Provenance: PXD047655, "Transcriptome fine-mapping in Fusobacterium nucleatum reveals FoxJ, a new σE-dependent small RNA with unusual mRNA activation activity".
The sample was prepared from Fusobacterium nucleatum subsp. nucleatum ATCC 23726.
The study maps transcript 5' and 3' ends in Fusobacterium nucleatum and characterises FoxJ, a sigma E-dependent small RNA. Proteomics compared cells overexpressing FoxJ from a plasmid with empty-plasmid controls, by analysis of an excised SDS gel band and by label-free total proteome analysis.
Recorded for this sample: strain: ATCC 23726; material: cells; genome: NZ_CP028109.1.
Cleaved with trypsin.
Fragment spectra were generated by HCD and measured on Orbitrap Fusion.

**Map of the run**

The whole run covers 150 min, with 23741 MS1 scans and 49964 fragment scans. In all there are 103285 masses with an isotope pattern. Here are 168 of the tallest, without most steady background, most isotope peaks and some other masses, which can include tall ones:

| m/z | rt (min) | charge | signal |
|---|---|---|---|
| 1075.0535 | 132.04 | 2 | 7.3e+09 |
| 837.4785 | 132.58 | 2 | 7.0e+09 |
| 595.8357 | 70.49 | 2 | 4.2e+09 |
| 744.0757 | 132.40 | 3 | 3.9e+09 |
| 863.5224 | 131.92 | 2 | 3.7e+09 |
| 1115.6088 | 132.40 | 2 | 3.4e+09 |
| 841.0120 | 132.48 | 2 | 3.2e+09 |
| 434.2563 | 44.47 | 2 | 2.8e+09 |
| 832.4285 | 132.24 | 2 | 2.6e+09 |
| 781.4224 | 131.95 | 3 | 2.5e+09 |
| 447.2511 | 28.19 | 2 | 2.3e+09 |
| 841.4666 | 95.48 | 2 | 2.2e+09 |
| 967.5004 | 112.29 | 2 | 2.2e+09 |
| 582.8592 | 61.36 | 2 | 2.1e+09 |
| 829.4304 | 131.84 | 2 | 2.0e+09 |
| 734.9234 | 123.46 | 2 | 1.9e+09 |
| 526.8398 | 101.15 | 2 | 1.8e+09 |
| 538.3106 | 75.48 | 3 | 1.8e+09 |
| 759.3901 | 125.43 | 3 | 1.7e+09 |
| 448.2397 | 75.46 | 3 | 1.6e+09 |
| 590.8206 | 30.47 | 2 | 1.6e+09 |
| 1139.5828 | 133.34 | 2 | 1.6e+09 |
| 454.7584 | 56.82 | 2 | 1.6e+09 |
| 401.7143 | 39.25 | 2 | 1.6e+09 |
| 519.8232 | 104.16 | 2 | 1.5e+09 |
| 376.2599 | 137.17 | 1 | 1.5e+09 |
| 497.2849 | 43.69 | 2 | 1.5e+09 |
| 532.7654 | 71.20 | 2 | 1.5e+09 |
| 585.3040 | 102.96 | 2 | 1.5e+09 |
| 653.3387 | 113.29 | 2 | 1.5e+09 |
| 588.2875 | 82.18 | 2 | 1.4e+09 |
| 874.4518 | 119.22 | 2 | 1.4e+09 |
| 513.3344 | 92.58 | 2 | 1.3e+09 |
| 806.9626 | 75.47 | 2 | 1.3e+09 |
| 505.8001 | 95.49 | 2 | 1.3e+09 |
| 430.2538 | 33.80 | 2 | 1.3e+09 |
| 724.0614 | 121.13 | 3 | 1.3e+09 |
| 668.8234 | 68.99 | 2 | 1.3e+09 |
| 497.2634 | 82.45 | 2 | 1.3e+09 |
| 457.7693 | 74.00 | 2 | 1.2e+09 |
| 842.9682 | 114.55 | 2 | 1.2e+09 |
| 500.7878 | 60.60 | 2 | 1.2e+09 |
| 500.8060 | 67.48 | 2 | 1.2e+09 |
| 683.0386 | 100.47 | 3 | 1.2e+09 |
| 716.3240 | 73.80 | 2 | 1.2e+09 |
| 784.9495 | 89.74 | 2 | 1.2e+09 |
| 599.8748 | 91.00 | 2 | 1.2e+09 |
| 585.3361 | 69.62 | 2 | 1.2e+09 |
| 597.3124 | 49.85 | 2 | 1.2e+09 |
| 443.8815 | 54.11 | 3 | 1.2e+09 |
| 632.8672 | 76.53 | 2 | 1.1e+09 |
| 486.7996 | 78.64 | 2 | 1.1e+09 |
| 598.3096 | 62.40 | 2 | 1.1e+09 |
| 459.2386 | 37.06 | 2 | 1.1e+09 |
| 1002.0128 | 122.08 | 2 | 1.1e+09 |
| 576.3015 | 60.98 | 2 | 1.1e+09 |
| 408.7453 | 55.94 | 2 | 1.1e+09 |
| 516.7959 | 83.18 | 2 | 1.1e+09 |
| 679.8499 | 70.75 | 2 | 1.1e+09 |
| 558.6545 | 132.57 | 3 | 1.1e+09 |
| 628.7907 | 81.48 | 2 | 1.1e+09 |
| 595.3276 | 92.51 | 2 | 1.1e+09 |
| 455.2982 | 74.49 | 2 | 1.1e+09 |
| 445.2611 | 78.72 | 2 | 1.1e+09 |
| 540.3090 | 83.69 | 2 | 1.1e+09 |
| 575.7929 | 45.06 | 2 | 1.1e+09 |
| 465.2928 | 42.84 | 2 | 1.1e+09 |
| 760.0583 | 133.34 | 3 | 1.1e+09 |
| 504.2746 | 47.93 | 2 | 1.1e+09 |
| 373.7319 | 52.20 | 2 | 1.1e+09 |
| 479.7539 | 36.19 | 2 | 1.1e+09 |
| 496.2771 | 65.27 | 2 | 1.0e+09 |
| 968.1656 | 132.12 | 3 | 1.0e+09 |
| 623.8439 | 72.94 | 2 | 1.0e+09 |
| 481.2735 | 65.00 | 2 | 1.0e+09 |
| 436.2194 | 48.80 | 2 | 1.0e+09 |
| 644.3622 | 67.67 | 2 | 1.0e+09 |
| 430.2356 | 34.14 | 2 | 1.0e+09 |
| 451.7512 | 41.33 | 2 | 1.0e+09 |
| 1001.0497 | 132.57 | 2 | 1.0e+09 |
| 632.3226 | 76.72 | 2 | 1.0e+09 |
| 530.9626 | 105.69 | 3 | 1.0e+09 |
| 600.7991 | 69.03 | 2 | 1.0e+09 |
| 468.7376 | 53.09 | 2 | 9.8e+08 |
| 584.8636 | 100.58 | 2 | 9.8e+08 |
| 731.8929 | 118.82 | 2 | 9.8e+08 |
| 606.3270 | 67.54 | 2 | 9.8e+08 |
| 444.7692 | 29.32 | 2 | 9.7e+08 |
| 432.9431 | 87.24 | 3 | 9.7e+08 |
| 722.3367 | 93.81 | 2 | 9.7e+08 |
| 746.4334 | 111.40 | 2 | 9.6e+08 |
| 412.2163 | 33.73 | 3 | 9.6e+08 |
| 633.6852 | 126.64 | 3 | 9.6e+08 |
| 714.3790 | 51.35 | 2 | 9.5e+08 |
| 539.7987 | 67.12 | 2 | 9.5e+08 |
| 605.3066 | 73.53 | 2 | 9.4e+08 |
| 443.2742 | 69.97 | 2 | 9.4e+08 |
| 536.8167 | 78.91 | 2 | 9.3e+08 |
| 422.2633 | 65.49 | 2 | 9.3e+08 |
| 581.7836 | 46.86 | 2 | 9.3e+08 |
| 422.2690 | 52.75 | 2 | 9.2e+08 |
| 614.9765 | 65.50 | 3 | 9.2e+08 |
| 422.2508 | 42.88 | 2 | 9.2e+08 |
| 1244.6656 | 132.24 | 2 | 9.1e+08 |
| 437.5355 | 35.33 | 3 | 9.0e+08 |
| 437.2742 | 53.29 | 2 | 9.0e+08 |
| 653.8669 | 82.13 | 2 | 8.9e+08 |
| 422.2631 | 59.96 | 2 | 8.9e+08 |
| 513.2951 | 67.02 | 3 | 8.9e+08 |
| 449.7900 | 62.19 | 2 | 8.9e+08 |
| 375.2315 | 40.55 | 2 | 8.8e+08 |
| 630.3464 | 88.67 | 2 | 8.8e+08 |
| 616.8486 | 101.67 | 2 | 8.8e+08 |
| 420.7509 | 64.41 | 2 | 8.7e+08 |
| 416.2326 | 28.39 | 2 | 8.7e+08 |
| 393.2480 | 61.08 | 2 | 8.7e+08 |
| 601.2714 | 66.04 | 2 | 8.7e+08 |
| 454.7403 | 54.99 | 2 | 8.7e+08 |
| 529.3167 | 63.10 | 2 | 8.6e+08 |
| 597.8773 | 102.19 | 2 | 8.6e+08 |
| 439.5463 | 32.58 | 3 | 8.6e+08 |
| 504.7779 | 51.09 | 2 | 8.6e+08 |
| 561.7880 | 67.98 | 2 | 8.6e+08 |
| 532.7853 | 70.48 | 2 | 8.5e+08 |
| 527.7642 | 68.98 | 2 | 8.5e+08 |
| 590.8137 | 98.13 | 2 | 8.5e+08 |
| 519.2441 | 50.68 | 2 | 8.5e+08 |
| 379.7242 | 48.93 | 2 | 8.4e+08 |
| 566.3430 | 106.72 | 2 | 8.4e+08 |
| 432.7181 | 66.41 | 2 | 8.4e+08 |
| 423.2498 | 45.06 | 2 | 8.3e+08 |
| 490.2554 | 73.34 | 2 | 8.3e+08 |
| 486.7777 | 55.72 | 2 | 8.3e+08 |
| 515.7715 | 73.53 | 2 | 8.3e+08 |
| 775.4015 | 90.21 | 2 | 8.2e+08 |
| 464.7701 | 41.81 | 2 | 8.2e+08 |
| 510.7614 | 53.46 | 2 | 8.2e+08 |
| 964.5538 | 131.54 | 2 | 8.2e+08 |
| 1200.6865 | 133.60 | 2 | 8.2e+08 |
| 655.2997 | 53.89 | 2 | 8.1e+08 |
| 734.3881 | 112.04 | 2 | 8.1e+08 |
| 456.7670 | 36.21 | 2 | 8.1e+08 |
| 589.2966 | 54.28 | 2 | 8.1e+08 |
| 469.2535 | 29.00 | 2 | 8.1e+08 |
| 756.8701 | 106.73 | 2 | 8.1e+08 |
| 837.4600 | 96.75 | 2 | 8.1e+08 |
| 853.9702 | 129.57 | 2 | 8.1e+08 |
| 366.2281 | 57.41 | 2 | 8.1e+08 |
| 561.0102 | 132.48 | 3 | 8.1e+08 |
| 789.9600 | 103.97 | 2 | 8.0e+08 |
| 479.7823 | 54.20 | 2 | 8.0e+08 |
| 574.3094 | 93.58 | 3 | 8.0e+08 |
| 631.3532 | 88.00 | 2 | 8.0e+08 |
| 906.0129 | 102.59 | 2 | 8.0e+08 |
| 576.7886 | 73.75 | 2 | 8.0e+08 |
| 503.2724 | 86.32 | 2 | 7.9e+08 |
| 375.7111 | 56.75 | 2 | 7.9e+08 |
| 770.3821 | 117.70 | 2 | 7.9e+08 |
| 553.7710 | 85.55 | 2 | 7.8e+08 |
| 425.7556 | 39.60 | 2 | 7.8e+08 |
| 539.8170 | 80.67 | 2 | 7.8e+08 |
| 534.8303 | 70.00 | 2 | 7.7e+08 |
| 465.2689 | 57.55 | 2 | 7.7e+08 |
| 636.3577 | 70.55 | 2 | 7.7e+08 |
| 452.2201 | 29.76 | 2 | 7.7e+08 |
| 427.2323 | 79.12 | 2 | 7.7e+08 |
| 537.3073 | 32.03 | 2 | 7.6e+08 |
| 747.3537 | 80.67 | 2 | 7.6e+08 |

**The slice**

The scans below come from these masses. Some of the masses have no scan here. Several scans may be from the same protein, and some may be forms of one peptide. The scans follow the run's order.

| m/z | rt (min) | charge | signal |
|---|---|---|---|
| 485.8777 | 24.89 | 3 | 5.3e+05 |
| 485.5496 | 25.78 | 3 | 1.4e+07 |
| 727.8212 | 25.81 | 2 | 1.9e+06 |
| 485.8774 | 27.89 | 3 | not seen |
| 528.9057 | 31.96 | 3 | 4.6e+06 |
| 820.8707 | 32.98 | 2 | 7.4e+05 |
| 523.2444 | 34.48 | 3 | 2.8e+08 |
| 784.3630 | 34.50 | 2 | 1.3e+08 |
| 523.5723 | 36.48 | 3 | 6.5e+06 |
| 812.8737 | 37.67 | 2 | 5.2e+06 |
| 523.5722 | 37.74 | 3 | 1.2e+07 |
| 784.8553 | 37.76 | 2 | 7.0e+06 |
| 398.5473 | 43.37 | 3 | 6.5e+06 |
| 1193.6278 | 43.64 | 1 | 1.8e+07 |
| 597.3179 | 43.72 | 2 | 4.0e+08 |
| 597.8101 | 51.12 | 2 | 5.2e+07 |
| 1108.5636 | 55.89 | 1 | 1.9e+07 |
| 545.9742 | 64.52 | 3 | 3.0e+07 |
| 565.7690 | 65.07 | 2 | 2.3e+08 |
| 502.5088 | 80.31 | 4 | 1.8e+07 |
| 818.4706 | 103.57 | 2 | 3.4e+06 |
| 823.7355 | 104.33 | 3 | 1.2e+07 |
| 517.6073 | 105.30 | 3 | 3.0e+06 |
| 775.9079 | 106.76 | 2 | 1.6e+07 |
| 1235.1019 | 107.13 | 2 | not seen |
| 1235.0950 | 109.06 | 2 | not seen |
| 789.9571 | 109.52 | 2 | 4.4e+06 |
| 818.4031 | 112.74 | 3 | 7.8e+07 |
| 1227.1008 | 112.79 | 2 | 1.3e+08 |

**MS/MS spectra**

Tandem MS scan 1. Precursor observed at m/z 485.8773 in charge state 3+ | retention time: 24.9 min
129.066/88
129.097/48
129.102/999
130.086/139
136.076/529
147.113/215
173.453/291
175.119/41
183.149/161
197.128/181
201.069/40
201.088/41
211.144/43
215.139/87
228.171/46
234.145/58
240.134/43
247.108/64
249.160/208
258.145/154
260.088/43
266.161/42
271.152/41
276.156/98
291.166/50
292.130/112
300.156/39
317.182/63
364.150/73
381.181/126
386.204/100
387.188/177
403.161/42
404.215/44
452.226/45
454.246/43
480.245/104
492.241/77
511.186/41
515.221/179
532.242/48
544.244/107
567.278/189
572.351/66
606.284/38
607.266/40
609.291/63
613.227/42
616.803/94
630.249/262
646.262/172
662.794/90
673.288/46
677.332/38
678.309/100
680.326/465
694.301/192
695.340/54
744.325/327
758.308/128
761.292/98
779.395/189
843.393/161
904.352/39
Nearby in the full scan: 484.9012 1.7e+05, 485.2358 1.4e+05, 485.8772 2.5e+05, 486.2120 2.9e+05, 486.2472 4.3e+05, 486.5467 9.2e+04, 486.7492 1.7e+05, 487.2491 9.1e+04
Suggested sequence: MNREDN[Deamidated]QYQEK
How sure: fairly high, 95%
Other possibilities: nothing close
From: a variant or close relative of Small ribosomal subunit protein uS5 (rpsE, Q8RIH3)
Peak identities: 147.113 (y1) | 276.156 (y2) | 404.215 (y3) | 567.278 (y4) | 695.340 (y5) | 662.794 (y10++) | 646.262 (b5) | 761.292 (b6) | 129.102 (y1-H2O) | 130.086 (y1-NH3) | 258.145 (y2-H2O) | 386.204 (y3-H2O) | 387.188 (y3-NH3) | 677.332 (y5-H2O) | 678.309 (y5-NH3) | 515.221 (internal-NRED) | 136.076 (Imm-Y)

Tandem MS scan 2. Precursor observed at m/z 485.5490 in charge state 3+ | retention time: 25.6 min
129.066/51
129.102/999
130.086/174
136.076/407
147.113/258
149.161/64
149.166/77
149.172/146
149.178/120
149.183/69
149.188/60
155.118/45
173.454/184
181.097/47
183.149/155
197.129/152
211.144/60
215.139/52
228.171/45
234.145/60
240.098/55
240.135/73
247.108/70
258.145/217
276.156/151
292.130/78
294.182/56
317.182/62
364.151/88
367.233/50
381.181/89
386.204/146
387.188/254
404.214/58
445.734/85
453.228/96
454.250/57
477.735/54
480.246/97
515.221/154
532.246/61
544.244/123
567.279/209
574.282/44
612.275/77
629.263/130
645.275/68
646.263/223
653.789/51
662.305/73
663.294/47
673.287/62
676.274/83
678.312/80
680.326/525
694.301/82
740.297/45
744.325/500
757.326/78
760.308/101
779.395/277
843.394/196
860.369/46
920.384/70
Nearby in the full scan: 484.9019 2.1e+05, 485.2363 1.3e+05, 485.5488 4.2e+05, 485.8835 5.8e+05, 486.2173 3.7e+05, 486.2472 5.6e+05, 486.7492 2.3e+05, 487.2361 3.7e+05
Against scan 1, the neutral mass is about 0.98 Da lighter. Recurring here: scan 1's b5, y1, y2, y3 and y4. Shifted by that mass, divided by the ion's charge: that scan's b6 to 760.308, y10++ to 662.305.
Suggested sequence: MNREDNQYQEK
How sure: high, 99%
Other possibilities: nothing close
From: a variant or close relative of Small ribosomal subunit protein uS5 (rpsE, Q8RIH3)
Peak identities: 147.113 (y1) | 276.156 (y2) | 404.214 (y3) | 567.279 (y4) | 662.305 (y10++) | 646.263 (b5) | 760.308 (b6) | 129.102 (y1-H2O) | 130.086 (y1-NH3) | 258.145 (y2-H2O) | 386.204 (y3-H2O) | 387.188 (y3-NH3) | 678.312 (y5-NH3) | 653.789 (y10-NH3++) | 515.221 (internal-NRED) | 136.076 (Imm-Y)
Looks chimeric with: KVAEYM[Oxidation]SK/2 at m/z 486.25, with 228.171 (b2) | 234.145 (y2) | 381.181 (y3) | 544.244 (y4) | 673.287 (y5) | 744.325 (y6) | 843.394 (y7)

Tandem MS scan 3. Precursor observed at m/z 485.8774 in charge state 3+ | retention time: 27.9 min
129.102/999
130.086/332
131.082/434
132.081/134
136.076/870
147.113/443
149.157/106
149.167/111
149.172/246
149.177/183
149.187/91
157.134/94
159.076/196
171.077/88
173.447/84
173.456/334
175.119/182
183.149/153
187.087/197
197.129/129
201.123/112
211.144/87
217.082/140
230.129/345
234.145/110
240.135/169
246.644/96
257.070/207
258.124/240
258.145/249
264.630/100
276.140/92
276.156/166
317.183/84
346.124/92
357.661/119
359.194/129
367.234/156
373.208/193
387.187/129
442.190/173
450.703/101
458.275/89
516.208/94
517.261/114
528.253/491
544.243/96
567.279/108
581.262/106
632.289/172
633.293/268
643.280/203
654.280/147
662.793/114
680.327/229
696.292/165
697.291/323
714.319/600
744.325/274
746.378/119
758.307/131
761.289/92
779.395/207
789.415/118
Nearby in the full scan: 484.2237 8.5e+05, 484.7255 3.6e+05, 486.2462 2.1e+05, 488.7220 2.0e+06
Same precursor as scan 1, but 3 min later. Shared peaks include that scan's b6, y1, y2, y4 and y10++.
Suggested sequence: MNREDN[Deamidated]QYQEK
How sure: medium, 65%
Other possibilities: MN[Deamidated]REDNQYQEK (very low, 35%)
The site of the modification is ambiguous.
From: a variant or close relative of Small ribosomal subunit protein uS5 (rpsE, Q8RIH3)
Peak identities (top candidate): 147.113 (y1) | 276.156 (y2) | 567.279 (y4) | 662.793 (y10++) | 761.289 (b6) | 129.102 (y1-H2O) | 130.086 (y1-NH3) | 258.145 (y2-H2O) | 387.187 (y3-NH3) | 654.280 (y10-NH3++) | 516.208 (internal-REDN[Deamidated]) | 136.076 (Imm-Y)

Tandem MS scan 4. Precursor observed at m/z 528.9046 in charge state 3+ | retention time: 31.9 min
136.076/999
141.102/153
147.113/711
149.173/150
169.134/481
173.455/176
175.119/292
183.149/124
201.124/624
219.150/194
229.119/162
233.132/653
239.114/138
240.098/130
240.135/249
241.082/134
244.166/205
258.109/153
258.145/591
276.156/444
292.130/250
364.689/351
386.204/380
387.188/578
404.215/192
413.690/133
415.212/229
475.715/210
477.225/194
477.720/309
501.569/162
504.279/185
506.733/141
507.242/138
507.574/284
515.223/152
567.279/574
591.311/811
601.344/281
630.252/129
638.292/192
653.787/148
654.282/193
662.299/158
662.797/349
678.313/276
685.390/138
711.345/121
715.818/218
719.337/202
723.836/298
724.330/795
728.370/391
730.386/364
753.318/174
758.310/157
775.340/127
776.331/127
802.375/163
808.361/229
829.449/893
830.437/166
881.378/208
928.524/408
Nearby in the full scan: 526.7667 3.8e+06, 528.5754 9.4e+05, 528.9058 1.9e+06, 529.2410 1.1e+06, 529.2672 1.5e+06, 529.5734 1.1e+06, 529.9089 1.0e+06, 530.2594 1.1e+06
Suggested sequence: M[Oxidation]LN[Deamidated]REDNQYQEK
How sure: low, 60%
Other possibilities: M[Oxidation]LNREDN[Deamidated]QYQEK (very low, 35%)
The site of the modification is ambiguous.
From: Small ribosomal subunit protein uS5 (rpsE, Q8RIH3)
Peak identities (top candidate): 147.113 (y1) | 276.156 (y2) | 404.215 (y3) | 567.279 (y4) | 662.797 (y10++) | 719.337 (y11++) | 776.331 (b6) | 258.145 (y2-H2O) | 386.204 (y3-H2O) | 387.188 (y3-NH3) | 678.313 (y5-NH3) | 653.787 (y10-H2O++) | 654.282 (y10-NH3++) | 758.310 (b6-H2O) | 233.132 (a2) | 507.574 (precursor-CH4SO+++) | 515.223 (internal-REDN) | 136.076 (Imm-Y)

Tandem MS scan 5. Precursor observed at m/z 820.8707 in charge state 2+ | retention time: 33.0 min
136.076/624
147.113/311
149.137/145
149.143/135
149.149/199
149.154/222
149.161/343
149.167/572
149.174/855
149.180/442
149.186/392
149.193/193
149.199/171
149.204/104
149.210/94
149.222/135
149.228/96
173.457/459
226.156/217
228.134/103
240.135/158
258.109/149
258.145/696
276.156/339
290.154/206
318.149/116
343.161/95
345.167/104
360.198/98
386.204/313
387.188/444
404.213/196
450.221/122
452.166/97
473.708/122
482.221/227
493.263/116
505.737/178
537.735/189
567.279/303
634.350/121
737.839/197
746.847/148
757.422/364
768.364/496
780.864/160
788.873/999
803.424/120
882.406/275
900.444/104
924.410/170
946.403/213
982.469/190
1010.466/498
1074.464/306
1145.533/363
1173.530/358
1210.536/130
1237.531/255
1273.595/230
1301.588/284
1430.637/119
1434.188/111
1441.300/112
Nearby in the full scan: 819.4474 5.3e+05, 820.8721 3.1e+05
Suggested sequence: [Carbamidomethyl]-M[Oxidation]LNREDNQYQEK
How sure: medium, 65%
Other possibilities: nothing close
From: Small ribosomal subunit protein uS5 (rpsE, Q8RIH3), if the peptide is right
Peak identities: 147.113 (y1) | 276.156 (y2) | 404.213 (y3) | 567.279 (y4) | 924.410 (y7) | 318.149 (b2) | 946.403 (b7) | 473.708 (b7++) | 1074.464 (b8) | 537.735 (b8++) | 1237.531 (b9) | 258.145 (y2-H2O) | 386.204 (y3-H2O) | 387.188 (y3-NH3) | 768.364 (b6-CH4SO) | 882.406 (b7-CH4SO) | 1010.466 (b8-CH4SO) | 1173.530 (b9-CH4SO) | 1301.588 (b10-CH4SO) | 1430.637 (b11-CH4SO) | 290.154 (a2) | 788.873 (precursor-CH4SO++) | 136.076 (Imm-Y)

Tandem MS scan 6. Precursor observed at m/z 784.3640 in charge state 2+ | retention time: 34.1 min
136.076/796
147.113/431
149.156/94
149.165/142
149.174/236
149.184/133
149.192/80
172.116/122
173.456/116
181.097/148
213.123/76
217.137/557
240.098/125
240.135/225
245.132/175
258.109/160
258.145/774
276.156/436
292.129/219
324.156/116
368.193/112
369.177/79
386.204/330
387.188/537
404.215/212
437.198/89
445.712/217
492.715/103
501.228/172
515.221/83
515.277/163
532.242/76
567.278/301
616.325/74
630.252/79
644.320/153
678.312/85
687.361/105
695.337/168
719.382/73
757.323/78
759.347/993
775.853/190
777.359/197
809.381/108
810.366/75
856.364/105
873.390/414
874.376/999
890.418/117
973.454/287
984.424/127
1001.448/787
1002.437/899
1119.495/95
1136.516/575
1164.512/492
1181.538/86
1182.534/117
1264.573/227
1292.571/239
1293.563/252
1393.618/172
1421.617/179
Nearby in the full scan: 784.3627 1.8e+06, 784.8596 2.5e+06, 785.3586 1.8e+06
Suggested sequence: MLNREDNQYQEK
How sure: high, 99%
Other possibilities: nothing close
From: Small ribosomal subunit protein uS5 (rpsE, Q8RIH3)
Peak identities: 147.113 (y1) | 276.156 (y2) | 404.215 (y3) | 567.278 (y4) | 695.337 (y5) | 809.381 (y6) | 245.132 (b2) | 515.277 (b4) | 644.320 (b5) | 759.347 (b6) | 873.390 (b7) | 437.198 (b7++) | 1001.448 (b8) | 501.228 (b8++) | 1164.512 (b9) | 1292.571 (b10) | 1421.617 (b11) | 258.145 (y2-H2O) | 386.204 (y3-H2O) | 387.188 (y3-NH3) | 678.312 (y5-NH3) | 856.364 (b7-NH3) | 984.424 (b8-NH3) | 492.715 (b8-NH3++) | 217.137 (a2) | 616.325 (a5) | 973.454 (a8) | 1136.516 (a9) | 1264.573 (a10) | 1393.618 (a11) | 775.853 (precursor-NH3++) | 240.098 (internal-QE-H2O) | 258.109 (internal-QE) | 292.129 (internal-QY) | 515.221 (internal-NRED) | 136.076 (Imm-Y) | 1293.563 (b10 isotope)

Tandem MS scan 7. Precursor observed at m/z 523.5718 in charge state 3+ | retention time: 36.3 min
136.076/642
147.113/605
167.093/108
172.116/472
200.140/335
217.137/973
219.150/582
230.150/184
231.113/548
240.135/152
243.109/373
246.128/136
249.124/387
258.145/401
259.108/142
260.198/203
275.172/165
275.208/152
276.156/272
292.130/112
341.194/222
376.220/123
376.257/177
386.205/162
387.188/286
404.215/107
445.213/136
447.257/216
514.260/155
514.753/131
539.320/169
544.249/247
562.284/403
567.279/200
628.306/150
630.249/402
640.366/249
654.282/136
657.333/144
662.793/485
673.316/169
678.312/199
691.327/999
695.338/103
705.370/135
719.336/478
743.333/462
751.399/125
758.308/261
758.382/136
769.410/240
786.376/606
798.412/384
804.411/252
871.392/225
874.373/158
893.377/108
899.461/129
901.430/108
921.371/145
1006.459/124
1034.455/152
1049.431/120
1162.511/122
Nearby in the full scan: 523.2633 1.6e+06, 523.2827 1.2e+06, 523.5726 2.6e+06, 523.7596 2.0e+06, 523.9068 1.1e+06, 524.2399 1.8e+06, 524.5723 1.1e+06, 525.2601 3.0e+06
Compared with scan 6, the neutral mass is about 0.98 Da heavier. The peaks in common include scan 6's y1, y2, y3, y4 and y5. Shifted by that mass: that scan's b7 to 874.373.
Suggested sequence: MLN[Deamidated]REDNQYQEK
How sure: fairly high, 85%
Other possibilities: MLNREDN[Deamidated]QYQEK (very low, 10%)
The site of the modification is ambiguous.
From: Small ribosomal subunit protein uS5 (rpsE, Q8RIH3)
Peak identities (top candidate): 147.113 (y1) | 276.156 (y2) | 404.215 (y3) | 567.279 (y4) | 695.338 (y5) | 662.793 (y10++) | 719.336 (y11++) | 874.373 (b7) | 258.145 (y2-H2O) | 386.205 (y3-H2O) | 387.188 (y3-NH3) | 678.312 (y5-NH3) | 654.282 (y10-NH3++) | 217.137 (a2) | 514.260 (internal-LN[Deamidated]RE) | 136.076 (Imm-Y)

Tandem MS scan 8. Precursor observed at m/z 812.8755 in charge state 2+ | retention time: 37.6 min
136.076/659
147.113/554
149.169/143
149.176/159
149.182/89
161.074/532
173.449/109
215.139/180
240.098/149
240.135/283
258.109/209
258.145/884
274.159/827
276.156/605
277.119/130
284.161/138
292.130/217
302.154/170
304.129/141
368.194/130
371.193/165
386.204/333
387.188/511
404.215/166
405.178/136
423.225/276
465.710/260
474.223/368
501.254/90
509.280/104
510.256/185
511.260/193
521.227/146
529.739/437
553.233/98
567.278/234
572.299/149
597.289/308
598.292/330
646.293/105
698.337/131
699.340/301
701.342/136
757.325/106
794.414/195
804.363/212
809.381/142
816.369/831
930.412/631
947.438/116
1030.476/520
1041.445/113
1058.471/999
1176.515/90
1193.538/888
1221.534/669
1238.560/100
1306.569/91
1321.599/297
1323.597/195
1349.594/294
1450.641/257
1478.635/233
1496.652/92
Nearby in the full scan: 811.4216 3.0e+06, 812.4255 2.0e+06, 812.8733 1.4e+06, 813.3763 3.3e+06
Compared with scan 6, this peptide measures about 57.02 Da heavier. The peaks in common include scan 6's y1, y2, y3, y4 and y6. Moved by the same mass: that scan's b2 to 302.154, b4 to 572.299, b5 to 701.342, b6 to 816.369, b7 to 930.412.
Suggested sequence: [Carbamidomethyl]-MLNREDNQYQEK
How sure: medium, 65%
Other possibilities: nothing close
From: Small ribosomal subunit protein uS5 (rpsE, Q8RIH3), if the peptide is right
Peak identities: 147.113 (y1) | 276.156 (y2) | 404.215 (y3) | 567.278 (y4) | 809.381 (y6) | 1323.597 (y10) | 302.154 (b2) | 572.299 (b4) | 701.342 (b5) | 816.369 (b6) | 930.412 (b7) | 465.710 (b7++) | 1058.471 (b8) | 529.739 (b8++) | 1221.534 (b9) | 1349.594 (b10) | 1478.635 (b11) | 258.145 (y2-H2O) | 386.204 (y3-H2O) | 387.188 (y3-NH3) | 1306.569 (y10-NH3) | 1041.445 (b8-NH3) | 521.227 (b8-NH3++) | 161.074 (a1) | 274.159 (a2) | 1030.476 (a8) | 1193.538 (a9) | 1321.599 (a10) | 1450.641 (a11) | 804.363 (precursor-NH3++) | 240.098 (internal-QE-H2O) | 258.109 (internal-QE) | 292.130 (internal-QY) | 136.076 (Imm-Y)

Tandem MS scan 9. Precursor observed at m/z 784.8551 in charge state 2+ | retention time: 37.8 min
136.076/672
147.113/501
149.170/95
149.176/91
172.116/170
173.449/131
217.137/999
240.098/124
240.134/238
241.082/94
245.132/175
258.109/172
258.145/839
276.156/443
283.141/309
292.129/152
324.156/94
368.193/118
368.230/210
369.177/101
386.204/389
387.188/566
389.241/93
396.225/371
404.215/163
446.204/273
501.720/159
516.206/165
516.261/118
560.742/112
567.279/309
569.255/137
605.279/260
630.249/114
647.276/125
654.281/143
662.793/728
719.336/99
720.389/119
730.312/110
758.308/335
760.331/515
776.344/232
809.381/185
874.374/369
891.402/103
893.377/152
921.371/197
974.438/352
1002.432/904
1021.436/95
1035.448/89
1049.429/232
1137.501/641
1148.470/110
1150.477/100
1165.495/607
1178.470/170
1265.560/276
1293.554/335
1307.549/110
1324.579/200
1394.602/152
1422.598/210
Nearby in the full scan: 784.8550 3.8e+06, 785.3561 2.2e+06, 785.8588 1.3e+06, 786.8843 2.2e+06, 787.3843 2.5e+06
The same neutral mass as scan 7, at another charge. The peaks in common include scan 7's b7, y1, y2, y3, y4, y10++ and y11++.
Suggested sequence: MLN[Deamidated]REDNQYQEK
How sure: high, 99%
Other possibilities: nothing close
From: Small ribosomal subunit protein uS5 (rpsE, Q8RIH3)
Peak identities: 147.113 (y1) | 276.156 (y2) | 404.215 (y3) | 567.279 (y4) | 809.381 (y6) | 605.279 (y9++) | 1324.579 (y10) | 662.793 (y10++) | 719.336 (y11++) | 245.132 (b2) | 516.261 (b4) | 760.331 (b6) | 874.374 (b7) | 1002.432 (b8) | 501.720 (b8++) | 1165.495 (b9) | 1293.554 (b10) | 647.276 (b10++) | 1422.598 (b11) | 258.145 (y2-H2O) | 386.204 (y3-H2O) | 387.188 (y3-NH3) | 1035.448 (y8-H2O) | 1307.549 (y10-NH3) | 654.281 (y10-NH3++) | 1148.470 (b9-NH3) | 217.137 (a2) | 974.438 (a8) | 1137.501 (a9) | 1265.560 (a10) | 1394.602 (a11) | 776.344 (precursor-NH3++) | 240.098 (internal-QE-H2O) | 258.109 (internal-QE) | 292.129 (internal-QY) | 516.206 (internal-N[Deamidated]RED) | 136.076 (Imm-Y)

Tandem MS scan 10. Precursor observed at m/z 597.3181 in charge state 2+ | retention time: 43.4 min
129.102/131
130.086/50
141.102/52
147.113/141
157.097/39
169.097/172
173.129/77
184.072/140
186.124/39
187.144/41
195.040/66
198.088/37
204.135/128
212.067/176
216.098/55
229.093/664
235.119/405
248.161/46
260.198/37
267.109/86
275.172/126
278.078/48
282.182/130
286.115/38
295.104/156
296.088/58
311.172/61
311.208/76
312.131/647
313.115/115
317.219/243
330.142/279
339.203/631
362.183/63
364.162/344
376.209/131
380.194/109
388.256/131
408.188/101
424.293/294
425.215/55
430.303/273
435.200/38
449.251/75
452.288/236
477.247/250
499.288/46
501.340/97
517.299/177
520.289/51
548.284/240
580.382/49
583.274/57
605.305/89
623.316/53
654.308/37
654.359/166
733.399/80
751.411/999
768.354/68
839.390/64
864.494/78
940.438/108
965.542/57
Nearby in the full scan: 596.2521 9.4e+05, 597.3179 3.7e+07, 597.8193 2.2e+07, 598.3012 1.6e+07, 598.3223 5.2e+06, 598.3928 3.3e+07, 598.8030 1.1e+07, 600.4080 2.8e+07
Suggested sequence: NNTIPHEIAGK
How sure: high, 99%
Other possibilities: nothing close
From: Small ribosomal subunit protein uS5 (rpsE, Q8RIH3)
Peak identities: 147.113 (y1) | 204.135 (y2) | 275.172 (y3) | 388.256 (y4) | 517.299 (y5) | 654.359 (y6) | 751.411 (y7) | 376.209 (y7++) | 864.494 (y8) | 965.542 (y9) | 229.093 (b2) | 330.142 (b3) | 129.102 (y1-H2O) | 130.086 (y1-NH3) | 186.124 (y2-H2O) | 499.288 (y5-H2O) | 733.399 (y7-H2O) | 212.067 (b2-NH3) | 312.131 (b3-H2O) | 313.115 (b3-NH3) | 425.215 (b4-H2O) | 198.088 (internal-NT-H2O) | 216.098 (internal-NT) | 235.119 (internal-PH) | 267.109 (internal-HE) | 362.183 (internal-HEI-H2O) | 364.162 (internal-PHE) | 380.194 (internal-HEI) | 449.251 (internal-TIPH) | 477.247 (internal-IPHE) | 548.284 (internal-PHEIA) | 605.305 (internal-PHEIAG)

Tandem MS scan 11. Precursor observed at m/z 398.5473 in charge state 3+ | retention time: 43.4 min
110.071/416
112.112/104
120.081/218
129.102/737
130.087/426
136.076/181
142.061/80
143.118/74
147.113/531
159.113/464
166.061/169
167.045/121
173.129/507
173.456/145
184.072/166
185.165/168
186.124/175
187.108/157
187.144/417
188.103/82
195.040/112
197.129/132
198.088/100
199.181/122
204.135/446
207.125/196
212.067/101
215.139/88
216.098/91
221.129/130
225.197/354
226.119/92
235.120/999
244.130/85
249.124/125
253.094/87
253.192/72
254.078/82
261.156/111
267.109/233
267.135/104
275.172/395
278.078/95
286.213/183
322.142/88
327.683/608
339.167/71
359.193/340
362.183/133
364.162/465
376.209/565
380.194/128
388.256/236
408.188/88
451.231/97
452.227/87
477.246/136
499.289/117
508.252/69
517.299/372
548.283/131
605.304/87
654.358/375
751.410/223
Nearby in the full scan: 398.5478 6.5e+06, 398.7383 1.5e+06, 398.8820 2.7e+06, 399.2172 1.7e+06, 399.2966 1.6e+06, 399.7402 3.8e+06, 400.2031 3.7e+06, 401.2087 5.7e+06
Same neutral mass as scan 10, at another charge and at about the same time. The peaks in common include scan 10's y1, y2, y3, y4, y5, y6, y7 and y7++.
Suggested sequence: NNTIPHEIAGK
How sure: high, 99%
Other possibilities: nothing close
From: Small ribosomal subunit protein uS5 (rpsE, Q8RIH3)
Peak identities: 147.113 (y1) | 204.135 (y2) | 275.172 (y3) | 388.256 (y4) | 517.299 (y5) | 654.358 (y6) | 327.683 (y6++) | 751.410 (y7) | 376.209 (y7++) | 129.102 (y1-H2O) | 130.087 (y1-NH3) | 186.124 (y2-H2O) | 187.108 (y2-NH3) | 499.289 (y5-H2O) | 212.067 (b2-NH3) | 451.231 (b8-H2O++) | 362.183 (internal-HEI-H2O) | 364.162 (internal-PHE) | 380.194 (internal-HEI) | 477.246 (internal-IPHE) | 548.283 (internal-PHEIA) | 605.304 (internal-PHEIAG) | 110.071 (Imm-H)

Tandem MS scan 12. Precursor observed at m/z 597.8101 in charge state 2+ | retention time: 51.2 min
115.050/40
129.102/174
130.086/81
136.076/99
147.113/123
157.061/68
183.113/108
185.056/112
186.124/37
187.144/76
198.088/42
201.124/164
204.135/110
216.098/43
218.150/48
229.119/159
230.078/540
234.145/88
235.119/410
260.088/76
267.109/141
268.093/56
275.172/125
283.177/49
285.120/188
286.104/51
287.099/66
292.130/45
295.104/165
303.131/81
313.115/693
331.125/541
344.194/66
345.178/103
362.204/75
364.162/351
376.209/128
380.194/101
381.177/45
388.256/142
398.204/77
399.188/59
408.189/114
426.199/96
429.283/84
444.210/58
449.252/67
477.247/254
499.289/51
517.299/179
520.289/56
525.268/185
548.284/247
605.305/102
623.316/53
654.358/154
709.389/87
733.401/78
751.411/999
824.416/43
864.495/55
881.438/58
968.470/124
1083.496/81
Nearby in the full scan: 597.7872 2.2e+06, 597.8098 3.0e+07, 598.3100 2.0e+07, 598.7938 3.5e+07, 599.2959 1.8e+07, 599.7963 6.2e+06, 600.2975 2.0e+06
Relative to scan 10, the neutral mass is about 0.98 Da heavier. Shared peaks include that scan's y2, y3, y4, y5, y6, y7, y7++ and y8. Shifted by that mass: that scan's b2 to 230.078, b3 to 331.125.
Suggested sequence: N[Deamidated]NTIPHEIAGK
How sure: low, 60%
Other possibilities: NN[Deamidated]TIPHEIAGK (low, 40%)
The site of the modification is ambiguous.
From: Small ribosomal subunit protein uS5 (rpsE, Q8RIH3)
Peak identities (top candidate): 147.113 (y1) | 204.135 (y2) | 275.172 (y3) | 388.256 (y4) | 517.299 (y5) | 654.358 (y6) | 751.411 (y7) | 376.209 (y7++) | 864.495 (y8) | 230.078 (b2) | 331.125 (b3) | 444.210 (b4) | 129.102 (y1-H2O) | 130.086 (y1-NH3) | 186.124 (y2-H2O) | 499.289 (y5-H2O) | 733.401 (y7-H2O) | 313.115 (b3-H2O) | 426.199 (b4-H2O) | 303.131 (a3) | 198.088 (internal-NT-H2O) | 216.098 (internal-NT) | 235.119 (internal-PH) | 267.109 (internal-HE) | 364.162 (internal-PHE) | 380.194 (internal-HEI) | 449.252 (internal-TIPH) | 477.247 (internal-IPHE) | 548.284 (internal-PHEIA) | 605.305 (internal-PHEIAG)

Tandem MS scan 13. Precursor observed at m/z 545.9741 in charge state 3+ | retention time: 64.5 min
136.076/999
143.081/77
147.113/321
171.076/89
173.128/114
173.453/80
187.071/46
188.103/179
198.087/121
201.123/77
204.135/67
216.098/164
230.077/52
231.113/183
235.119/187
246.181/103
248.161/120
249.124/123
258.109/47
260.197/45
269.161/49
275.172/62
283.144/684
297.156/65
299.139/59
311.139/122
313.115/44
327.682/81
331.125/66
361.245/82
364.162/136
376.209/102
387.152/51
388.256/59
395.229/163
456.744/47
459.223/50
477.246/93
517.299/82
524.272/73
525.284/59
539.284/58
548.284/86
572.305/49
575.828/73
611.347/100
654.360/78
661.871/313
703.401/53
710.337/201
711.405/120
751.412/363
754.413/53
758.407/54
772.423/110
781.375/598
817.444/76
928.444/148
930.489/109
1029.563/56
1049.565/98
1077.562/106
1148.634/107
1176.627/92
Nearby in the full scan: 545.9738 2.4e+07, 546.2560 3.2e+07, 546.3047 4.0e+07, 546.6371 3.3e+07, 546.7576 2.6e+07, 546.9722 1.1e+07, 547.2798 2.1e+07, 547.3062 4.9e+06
Against scan 10, the neutral mass is about 442.28 Da heavier. The peaks in common include scan 10's y1, y2, y3, y4, y5, y6, y7 and y7++. Shifted by that mass: that scan's b3 to 772.423 (b7 here).
Suggested sequence: ISLKN[Deamidated]NTIPHEIAGK
How sure: low, 55%
Other possibilities: ISLKNN[Deamidated]TIPHEIAGK (low, 40%)
The site of the modification is ambiguous.
From: Small ribosomal subunit protein uS5 (rpsE, Q8RIH3)
Peak identities (top candidate): 147.113 (y1) | 204.135 (y2) | 275.172 (y3) | 388.256 (y4) | 517.299 (y5) | 654.360 (y6) | 327.682 (y6++) | 751.412 (y7) | 376.209 (y7++) | 201.123 (b2) | 772.423 (b7) | 754.413 (b7-H2O) | 173.128 (a2)

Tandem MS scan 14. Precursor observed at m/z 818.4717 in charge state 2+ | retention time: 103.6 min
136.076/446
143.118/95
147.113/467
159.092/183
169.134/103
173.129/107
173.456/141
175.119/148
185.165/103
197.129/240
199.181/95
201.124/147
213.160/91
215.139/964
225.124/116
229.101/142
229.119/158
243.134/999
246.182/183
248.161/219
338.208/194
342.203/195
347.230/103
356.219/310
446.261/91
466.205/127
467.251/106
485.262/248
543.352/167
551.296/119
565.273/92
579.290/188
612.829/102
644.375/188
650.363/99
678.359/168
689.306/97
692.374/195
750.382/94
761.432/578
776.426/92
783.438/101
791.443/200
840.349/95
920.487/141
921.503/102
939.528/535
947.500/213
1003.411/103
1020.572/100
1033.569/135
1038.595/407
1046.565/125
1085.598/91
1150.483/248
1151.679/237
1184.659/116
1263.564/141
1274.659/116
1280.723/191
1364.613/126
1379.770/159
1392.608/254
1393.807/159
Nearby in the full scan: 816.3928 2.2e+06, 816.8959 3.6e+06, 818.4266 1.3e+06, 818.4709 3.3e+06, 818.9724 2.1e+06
Suggested sequence: EILELVGVH[Carbamidomethyl]DILTK
How sure: medium, 70%
Other possibilities: nothing close
From: Small ribosomal subunit protein uS5 (rpsE, Q8RIH3), if the peptide is right
Peak identities: 147.113 (y1) | 248.161 (y2) | 783.438 (y6) | 939.528 (y8) | 1038.595 (y9) | 1151.679 (y10) | 1280.723 (y11) | 1393.807 (y12) | 243.134 (b2) | 356.219 (b3) | 485.262 (b4) | 225.124 (b2-H2O) | 338.208 (b3-H2O) | 467.251 (b4-H2O) | 215.139 (a2) | 185.165 (internal-LV-CO) | 201.124 (internal-DI-CO) | 213.160 (internal-LV) | 229.119 (internal-DI) | 342.203 (internal-ELV) | 466.205 (internal-GVH[Carbamidomethyl]D)

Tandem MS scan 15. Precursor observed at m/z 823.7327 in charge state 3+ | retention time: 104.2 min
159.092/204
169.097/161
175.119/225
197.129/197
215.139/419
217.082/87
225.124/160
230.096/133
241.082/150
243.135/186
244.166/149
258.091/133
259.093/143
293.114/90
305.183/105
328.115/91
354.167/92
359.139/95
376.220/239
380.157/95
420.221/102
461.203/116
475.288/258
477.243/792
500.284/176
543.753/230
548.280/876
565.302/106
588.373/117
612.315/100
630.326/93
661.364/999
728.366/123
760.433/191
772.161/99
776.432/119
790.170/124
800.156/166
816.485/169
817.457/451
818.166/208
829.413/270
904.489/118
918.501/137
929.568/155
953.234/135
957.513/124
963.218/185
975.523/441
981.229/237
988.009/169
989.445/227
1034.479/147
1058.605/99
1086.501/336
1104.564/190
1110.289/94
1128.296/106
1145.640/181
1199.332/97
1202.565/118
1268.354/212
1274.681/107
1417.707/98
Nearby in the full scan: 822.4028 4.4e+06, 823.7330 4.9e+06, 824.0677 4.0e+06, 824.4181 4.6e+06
Suggested sequence: WGATTLWM[Oxidation]APAYEGTGVIAGSASR
How sure: high, 98%
Other possibilities: nothing close
From: Small ribosomal subunit protein uS5 (rpsE, Q8RIH3)
Peak identities: 175.119 (y1) | 420.221 (y4) | 477.243 (y5) | 548.280 (y6) | 661.364 (y7) | 760.433 (y8) | 817.457 (y9) | 918.501 (y10) | 975.523 (y11) | 1104.564 (y12) | 630.326 (b6) | 1034.479 (b9) | 1202.565 (b11) | 957.513 (y11-H2O) | 1417.707 (y15-H2O) | 612.315 (b6-H2O) | 169.097 (internal-AP) | 197.129 (internal-TL-H2O) | 215.139 (internal-TL) | 293.114 (internal-YE) | 461.203 (internal-PAYE) | 159.092 (Imm-W)

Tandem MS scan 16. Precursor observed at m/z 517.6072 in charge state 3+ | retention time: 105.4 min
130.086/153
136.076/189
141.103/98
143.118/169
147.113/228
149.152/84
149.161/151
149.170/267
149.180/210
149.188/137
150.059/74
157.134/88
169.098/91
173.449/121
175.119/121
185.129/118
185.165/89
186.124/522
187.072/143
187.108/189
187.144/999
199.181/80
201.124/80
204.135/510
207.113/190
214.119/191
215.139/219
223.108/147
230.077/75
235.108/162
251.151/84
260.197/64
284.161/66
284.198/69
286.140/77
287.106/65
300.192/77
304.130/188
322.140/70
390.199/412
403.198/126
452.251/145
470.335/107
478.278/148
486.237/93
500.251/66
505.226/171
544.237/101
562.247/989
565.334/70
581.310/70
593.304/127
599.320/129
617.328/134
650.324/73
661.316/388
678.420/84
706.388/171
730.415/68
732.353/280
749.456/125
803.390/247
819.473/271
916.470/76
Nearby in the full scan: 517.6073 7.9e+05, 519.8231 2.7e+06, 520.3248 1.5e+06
Suggested sequence: TISFSVLAAVGDGEGK
How sure: high, 99%
Other possibilities: nothing close
From: Small ribosomal subunit protein uS5 (rpsE, Q8RIH3)
Peak identities: 147.113 (y1) | 204.135 (y2) | 390.199 (y4) | 505.226 (y5) | 562.247 (y6) | 661.316 (y7) | 732.353 (y8) | 803.390 (y9) | 916.470 (y10) | 215.139 (b2) | 130.086 (y1-NH3) | 186.124 (y2-H2O) | 187.108 (y2-NH3) | 544.237 (y6-H2O) | 284.161 (b3-H2O) | 617.328 (b6-H2O) | 730.415 (b7-H2O) | 187.144 (a2) | 157.134 (internal-LA-CO) | 185.129 (internal-LA) | 187.072 (internal-GE) | 201.124 (internal-IS) | 207.113 (internal-SF-CO) | 230.077 (internal-GDG) | 235.108 (internal-SF) | 284.198 (internal-VLA) | 300.192 (internal-SVL) | 304.130 (internal-SFS-H2O) | 322.140 (internal-SFS)

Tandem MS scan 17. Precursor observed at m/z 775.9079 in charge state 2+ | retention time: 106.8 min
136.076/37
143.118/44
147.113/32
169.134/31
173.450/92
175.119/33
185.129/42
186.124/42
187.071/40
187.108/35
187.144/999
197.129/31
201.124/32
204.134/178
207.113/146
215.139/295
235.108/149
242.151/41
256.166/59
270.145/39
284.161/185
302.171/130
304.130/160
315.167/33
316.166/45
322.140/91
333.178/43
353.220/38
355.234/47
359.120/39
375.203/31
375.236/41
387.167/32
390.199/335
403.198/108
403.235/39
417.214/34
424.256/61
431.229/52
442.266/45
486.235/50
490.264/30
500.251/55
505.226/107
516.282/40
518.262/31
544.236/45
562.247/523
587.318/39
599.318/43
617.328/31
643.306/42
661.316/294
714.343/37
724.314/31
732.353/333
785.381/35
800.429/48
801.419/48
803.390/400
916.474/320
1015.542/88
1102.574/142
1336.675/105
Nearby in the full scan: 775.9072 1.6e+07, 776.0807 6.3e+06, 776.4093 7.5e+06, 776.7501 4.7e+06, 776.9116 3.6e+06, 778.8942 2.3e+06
Same neutral mass as scan 16, in a different charge state. Shared peaks include that scan's y2, y4, y5, y6, y7, y8, y9 and y10.
Suggested sequence: TISFSVLAAVGDGEGK
How sure: high, 99%
Other possibilities: nothing close
From: Small ribosomal subunit protein uS5 (rpsE, Q8RIH3)
Peak identities: 147.113 (y1) | 204.134 (y2) | 333.178 (y3) | 390.199 (y4) | 505.226 (y5) | 562.247 (y6) | 661.316 (y7) | 732.353 (y8) | 803.390 (y9) | 916.474 (y10) | 1015.542 (y11) | 1102.574 (y12) | 1336.675 (y14) | 215.139 (b2) | 302.171 (b3) | 186.124 (y2-H2O) | 187.108 (y2-NH3) | 315.167 (y3-H2O) | 544.236 (y6-H2O) | 643.306 (y7-H2O) | 714.343 (y8-H2O) | 785.381 (y9-H2O) | 197.129 (b2-H2O) | 284.161 (b3-H2O) | 431.229 (b4-H2O) | 518.262 (b5-H2O) | 617.328 (b6-H2O) | 187.144 (a2) | 185.129 (internal-LA) | 187.071 (internal-GE) | 201.124 (internal-IS) | 207.113 (internal-SF-CO) | 235.108 (internal-SF) | 242.151 (internal-AAV) | 256.166 (internal-LAA) | 304.130 (internal-SFS-H2O) | 322.140 (internal-SFS) | 355.234 (internal-VLAA) | 359.120 (internal-GDGE)

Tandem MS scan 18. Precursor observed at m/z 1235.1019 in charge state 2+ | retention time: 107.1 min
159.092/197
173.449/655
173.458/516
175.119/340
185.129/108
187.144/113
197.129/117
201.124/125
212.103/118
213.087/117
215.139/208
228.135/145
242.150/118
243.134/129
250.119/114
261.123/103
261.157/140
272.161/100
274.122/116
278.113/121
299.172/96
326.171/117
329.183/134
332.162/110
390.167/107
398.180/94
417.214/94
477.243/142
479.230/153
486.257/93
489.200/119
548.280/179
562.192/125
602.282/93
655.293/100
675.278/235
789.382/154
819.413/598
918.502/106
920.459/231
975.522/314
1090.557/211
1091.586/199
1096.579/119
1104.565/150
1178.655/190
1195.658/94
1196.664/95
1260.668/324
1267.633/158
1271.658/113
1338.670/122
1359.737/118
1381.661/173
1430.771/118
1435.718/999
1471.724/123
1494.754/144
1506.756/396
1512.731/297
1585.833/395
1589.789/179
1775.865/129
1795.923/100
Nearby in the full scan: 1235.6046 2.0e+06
Same neutral mass as scan 15, in a different charge state, but 3 min later. Shared peaks include scan 15's y1, y5, y6, y10, y11 and y12.
Suggested sequence: WGATTLWM[Oxidation]APAYEGTGVIAGSASR
How sure: fairly high, 90%
Other possibilities: nothing close
From: Small ribosomal subunit protein uS5 (rpsE, Q8RIH3)
Peak identities: 175.119 (y1) | 477.243 (y5) | 548.280 (y6) | 918.502 (y10) | 975.522 (y11) | 1104.565 (y12) | 1267.633 (y13) | 1338.670 (y14) | 1435.718 (y15) | 1506.756 (y16) | 1589.789 (y17-CH4SO) | 1775.865 (y18-CH4SO) | 398.180 (b4-H2O) | 242.150 (internal-IAG) | 329.183 (internal-IAGS) | 332.162 (internal-PAY) | 159.092 (Imm-W)

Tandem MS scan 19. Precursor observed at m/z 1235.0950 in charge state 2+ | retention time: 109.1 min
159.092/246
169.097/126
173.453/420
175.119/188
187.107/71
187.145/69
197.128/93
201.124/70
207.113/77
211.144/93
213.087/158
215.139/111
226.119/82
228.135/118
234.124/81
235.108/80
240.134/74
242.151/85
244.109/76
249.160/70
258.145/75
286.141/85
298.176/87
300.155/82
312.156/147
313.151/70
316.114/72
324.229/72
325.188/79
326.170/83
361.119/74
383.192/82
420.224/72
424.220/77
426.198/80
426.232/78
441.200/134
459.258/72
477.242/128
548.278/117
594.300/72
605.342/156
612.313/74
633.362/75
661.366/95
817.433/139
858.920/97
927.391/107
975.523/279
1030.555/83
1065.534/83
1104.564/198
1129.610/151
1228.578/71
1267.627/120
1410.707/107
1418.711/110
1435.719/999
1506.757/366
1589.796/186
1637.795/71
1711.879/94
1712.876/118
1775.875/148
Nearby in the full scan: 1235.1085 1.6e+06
The same neutral mass as scan 15, in a different charge state, but 5 min later. The peaks in common include scan 15's y1, y4, y5, y6, y7, y11 and y12.
Suggested sequence: WGATTLWM[Oxidation]APAYEGTGVIAGSASR
How sure: fairly high, 85%
Other possibilities: nothing close
From: Small ribosomal subunit protein uS5 (rpsE, Q8RIH3)
Peak identities: 175.119 (y1) | 420.224 (y4) | 477.242 (y5) | 548.278 (y6) | 661.366 (y7) | 975.523 (y11) | 1104.564 (y12) | 1267.627 (y13) | 1435.719 (y15) | 1506.757 (y16) | 244.109 (b2) | 1589.796 (y17-CH4SO) | 1775.875 (y18-CH4SO) | 612.313 (b6-H2O) | 240.134 (internal-APA) | 242.151 (internal-IAG) | 258.145 (internal-TGV) | 159.092 (Imm-W)

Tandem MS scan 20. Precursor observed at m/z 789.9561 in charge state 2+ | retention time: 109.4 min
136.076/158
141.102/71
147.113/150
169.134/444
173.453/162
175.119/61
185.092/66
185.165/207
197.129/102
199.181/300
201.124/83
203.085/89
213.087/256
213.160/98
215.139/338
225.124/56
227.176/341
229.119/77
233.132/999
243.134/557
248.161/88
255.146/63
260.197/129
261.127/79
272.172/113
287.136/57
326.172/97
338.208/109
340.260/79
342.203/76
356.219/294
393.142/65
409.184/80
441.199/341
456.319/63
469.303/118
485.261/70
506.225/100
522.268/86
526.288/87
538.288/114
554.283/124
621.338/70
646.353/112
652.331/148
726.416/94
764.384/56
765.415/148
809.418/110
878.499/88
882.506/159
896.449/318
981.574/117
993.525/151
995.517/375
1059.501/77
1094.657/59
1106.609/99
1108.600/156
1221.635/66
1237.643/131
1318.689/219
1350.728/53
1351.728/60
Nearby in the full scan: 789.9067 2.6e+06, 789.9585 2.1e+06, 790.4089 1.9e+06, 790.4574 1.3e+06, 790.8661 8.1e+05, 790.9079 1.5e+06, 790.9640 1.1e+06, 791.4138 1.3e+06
Suggested sequence: EILELVGVHDILTK
How sure: high, 99%
Other possibilities: nothing close
From: Small ribosomal subunit protein uS5 (rpsE, Q8RIH3)
Peak identities: 147.113 (y1) | 248.161 (y2) | 726.416 (y6) | 882.506 (y8) | 981.574 (y9) | 1094.657 (y10) | 243.134 (b2) | 356.219 (b3) | 485.261 (b4) | 456.319 (y4-H2O) | 225.124 (b2-H2O) | 338.208 (b3-H2O) | 215.139 (a2) | 342.203 (internal-ELV) | 409.184 (internal-GVHD) | 469.303 (internal-ILEL)
Looks chimeric with: M[Oxidation]IPDIDILNYDIK/2 at m/z 789.91, with 260.197 (y2) | 261.127 (b2) | 538.288 (y4) | 652.331 (y5) | 765.415 (y6) | 878.499 (y7) | 993.525 (y8) | 1106.609 (y9) | 1221.635 (y10) | 1318.689 (y11)

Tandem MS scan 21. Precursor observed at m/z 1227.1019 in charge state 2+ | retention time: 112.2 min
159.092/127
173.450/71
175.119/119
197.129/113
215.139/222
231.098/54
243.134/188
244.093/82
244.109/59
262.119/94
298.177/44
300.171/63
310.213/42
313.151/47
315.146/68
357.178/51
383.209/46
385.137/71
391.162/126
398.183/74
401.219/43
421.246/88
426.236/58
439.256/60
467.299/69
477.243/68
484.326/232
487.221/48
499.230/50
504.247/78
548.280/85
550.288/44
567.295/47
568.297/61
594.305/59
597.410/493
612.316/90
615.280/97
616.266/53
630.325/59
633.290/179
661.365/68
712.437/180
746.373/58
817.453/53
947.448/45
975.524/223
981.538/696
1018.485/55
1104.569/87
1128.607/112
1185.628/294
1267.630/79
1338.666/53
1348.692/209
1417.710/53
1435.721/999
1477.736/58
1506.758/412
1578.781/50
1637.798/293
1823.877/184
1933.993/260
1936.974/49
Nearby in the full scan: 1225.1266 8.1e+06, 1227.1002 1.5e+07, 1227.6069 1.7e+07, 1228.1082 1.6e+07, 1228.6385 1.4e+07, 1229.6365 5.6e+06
Relative to scan 19, this peptide measures about 15.99 Da lighter. Recurring here: scan 19's y5, y6, y7, y11, y12, y13, y15 and y16.
Suggested sequence: WGATTLWMAPAYEGTGVIAGSASR
How sure: high, 99%
Other possibilities: nothing close
From: Small ribosomal subunit protein uS5 (rpsE, Q8RIH3)
Peak identities: 175.119 (y1) | 477.243 (y5) | 548.280 (y6) | 661.365 (y7) | 817.453 (y9) | 975.524 (y11) | 1104.569 (y12) | 1267.630 (y13) | 1338.666 (y14) | 1435.721 (y15) | 1506.758 (y16) | 1637.798 (y17) | 1823.877 (y18) | 1936.974 (y19) | 244.109 (b2) | 315.146 (b3) | 630.325 (b6) | 947.448 (b8) | 1018.485 (b9) | 1417.710 (y15-H2O) | 398.183 (b4-H2O) | 499.230 (b5-H2O) | 612.316 (b6-H2O) | 197.129 (internal-TL-H2O) | 215.139 (internal-TL) | 300.171 (internal-LW) | 383.209 (internal-TLW-H2O) | 401.219 (internal-TLW) | 159.092 (Imm-W)

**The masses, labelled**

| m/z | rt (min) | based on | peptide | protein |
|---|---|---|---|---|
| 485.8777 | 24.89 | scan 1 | MNREDN[Deamidated]QYQEK | a variant or close relative of rpsE |
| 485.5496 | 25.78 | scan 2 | MNREDNQYQEK | a variant or close relative of rpsE |
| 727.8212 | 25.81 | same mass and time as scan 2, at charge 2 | MNREDNQYQEK | a variant or close relative of rpsE |
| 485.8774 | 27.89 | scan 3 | MNREDN[Deamidated]QYQEK (site uncertain) | a variant or close relative of rpsE |
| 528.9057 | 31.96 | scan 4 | M[Oxidation]LN[Deamidated]REDNQYQEK (site uncertain) | rpsE |
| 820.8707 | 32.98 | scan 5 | [Carbamidomethyl]-M[Oxidation]LNREDNQYQEK (uncertain) | rpsE, if the peptide is right |
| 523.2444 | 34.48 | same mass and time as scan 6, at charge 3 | MLNREDNQYQEK | rpsE |
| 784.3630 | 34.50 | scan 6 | MLNREDNQYQEK | rpsE |
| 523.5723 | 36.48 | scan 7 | MLN[Deamidated]REDNQYQEK (site uncertain) | rpsE |
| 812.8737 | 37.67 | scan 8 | [Carbamidomethyl]-MLNREDNQYQEK (uncertain) | rpsE, if the peptide is right |
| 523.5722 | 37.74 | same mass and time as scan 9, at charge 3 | MLN[Deamidated]REDNQYQEK | rpsE |
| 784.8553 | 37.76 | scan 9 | MLN[Deamidated]REDNQYQEK | rpsE |
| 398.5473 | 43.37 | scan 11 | NNTIPHEIAGK | rpsE |
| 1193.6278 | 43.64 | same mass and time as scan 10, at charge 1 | NNTIPHEIAGK | rpsE |
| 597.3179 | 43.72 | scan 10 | NNTIPHEIAGK | rpsE |
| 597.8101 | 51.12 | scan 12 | N[Deamidated]NTIPHEIAGK (site uncertain) | rpsE |
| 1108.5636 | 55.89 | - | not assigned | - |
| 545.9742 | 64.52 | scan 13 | ISLKN[Deamidated]NTIPHEIAGK (site uncertain) | rpsE |
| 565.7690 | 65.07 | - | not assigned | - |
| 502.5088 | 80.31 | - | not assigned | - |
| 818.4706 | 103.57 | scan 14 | EILELVGVH[Carbamidomethyl]DILTK (uncertain) | rpsE, if the peptide is right |
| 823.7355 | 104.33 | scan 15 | WGATTLWM[Oxidation]APAYEGTGVIAGSASR | rpsE |
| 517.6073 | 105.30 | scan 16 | TISFSVLAAVGDGEGK | rpsE |
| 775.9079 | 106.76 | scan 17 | TISFSVLAAVGDGEGK | rpsE |
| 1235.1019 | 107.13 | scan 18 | WGATTLWM[Oxidation]APAYEGTGVIAGSASR | rpsE |
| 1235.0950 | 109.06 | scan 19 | WGATTLWM[Oxidation]APAYEGTGVIAGSASR | rpsE |
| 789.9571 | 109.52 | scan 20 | EILELVGVHDILTK | rpsE |
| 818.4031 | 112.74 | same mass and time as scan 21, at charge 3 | WGATTLWMAPAYEGTGVIAGSASR | rpsE |
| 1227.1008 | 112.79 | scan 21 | WGATTLWMAPAYEGTGVIAGSASR | rpsE |

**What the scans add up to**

- Scans 1, 2, 3, 4, 6, 7, 9, 10, 11, 12, 13, 15, 16, 17, 18, 19, 20 and 21: 7 peptides of Small ribosomal subunit protein uS5 (rpsE, Q8RIH3) or of its close relatives. Scans 5, 8 and 14 may belong here too.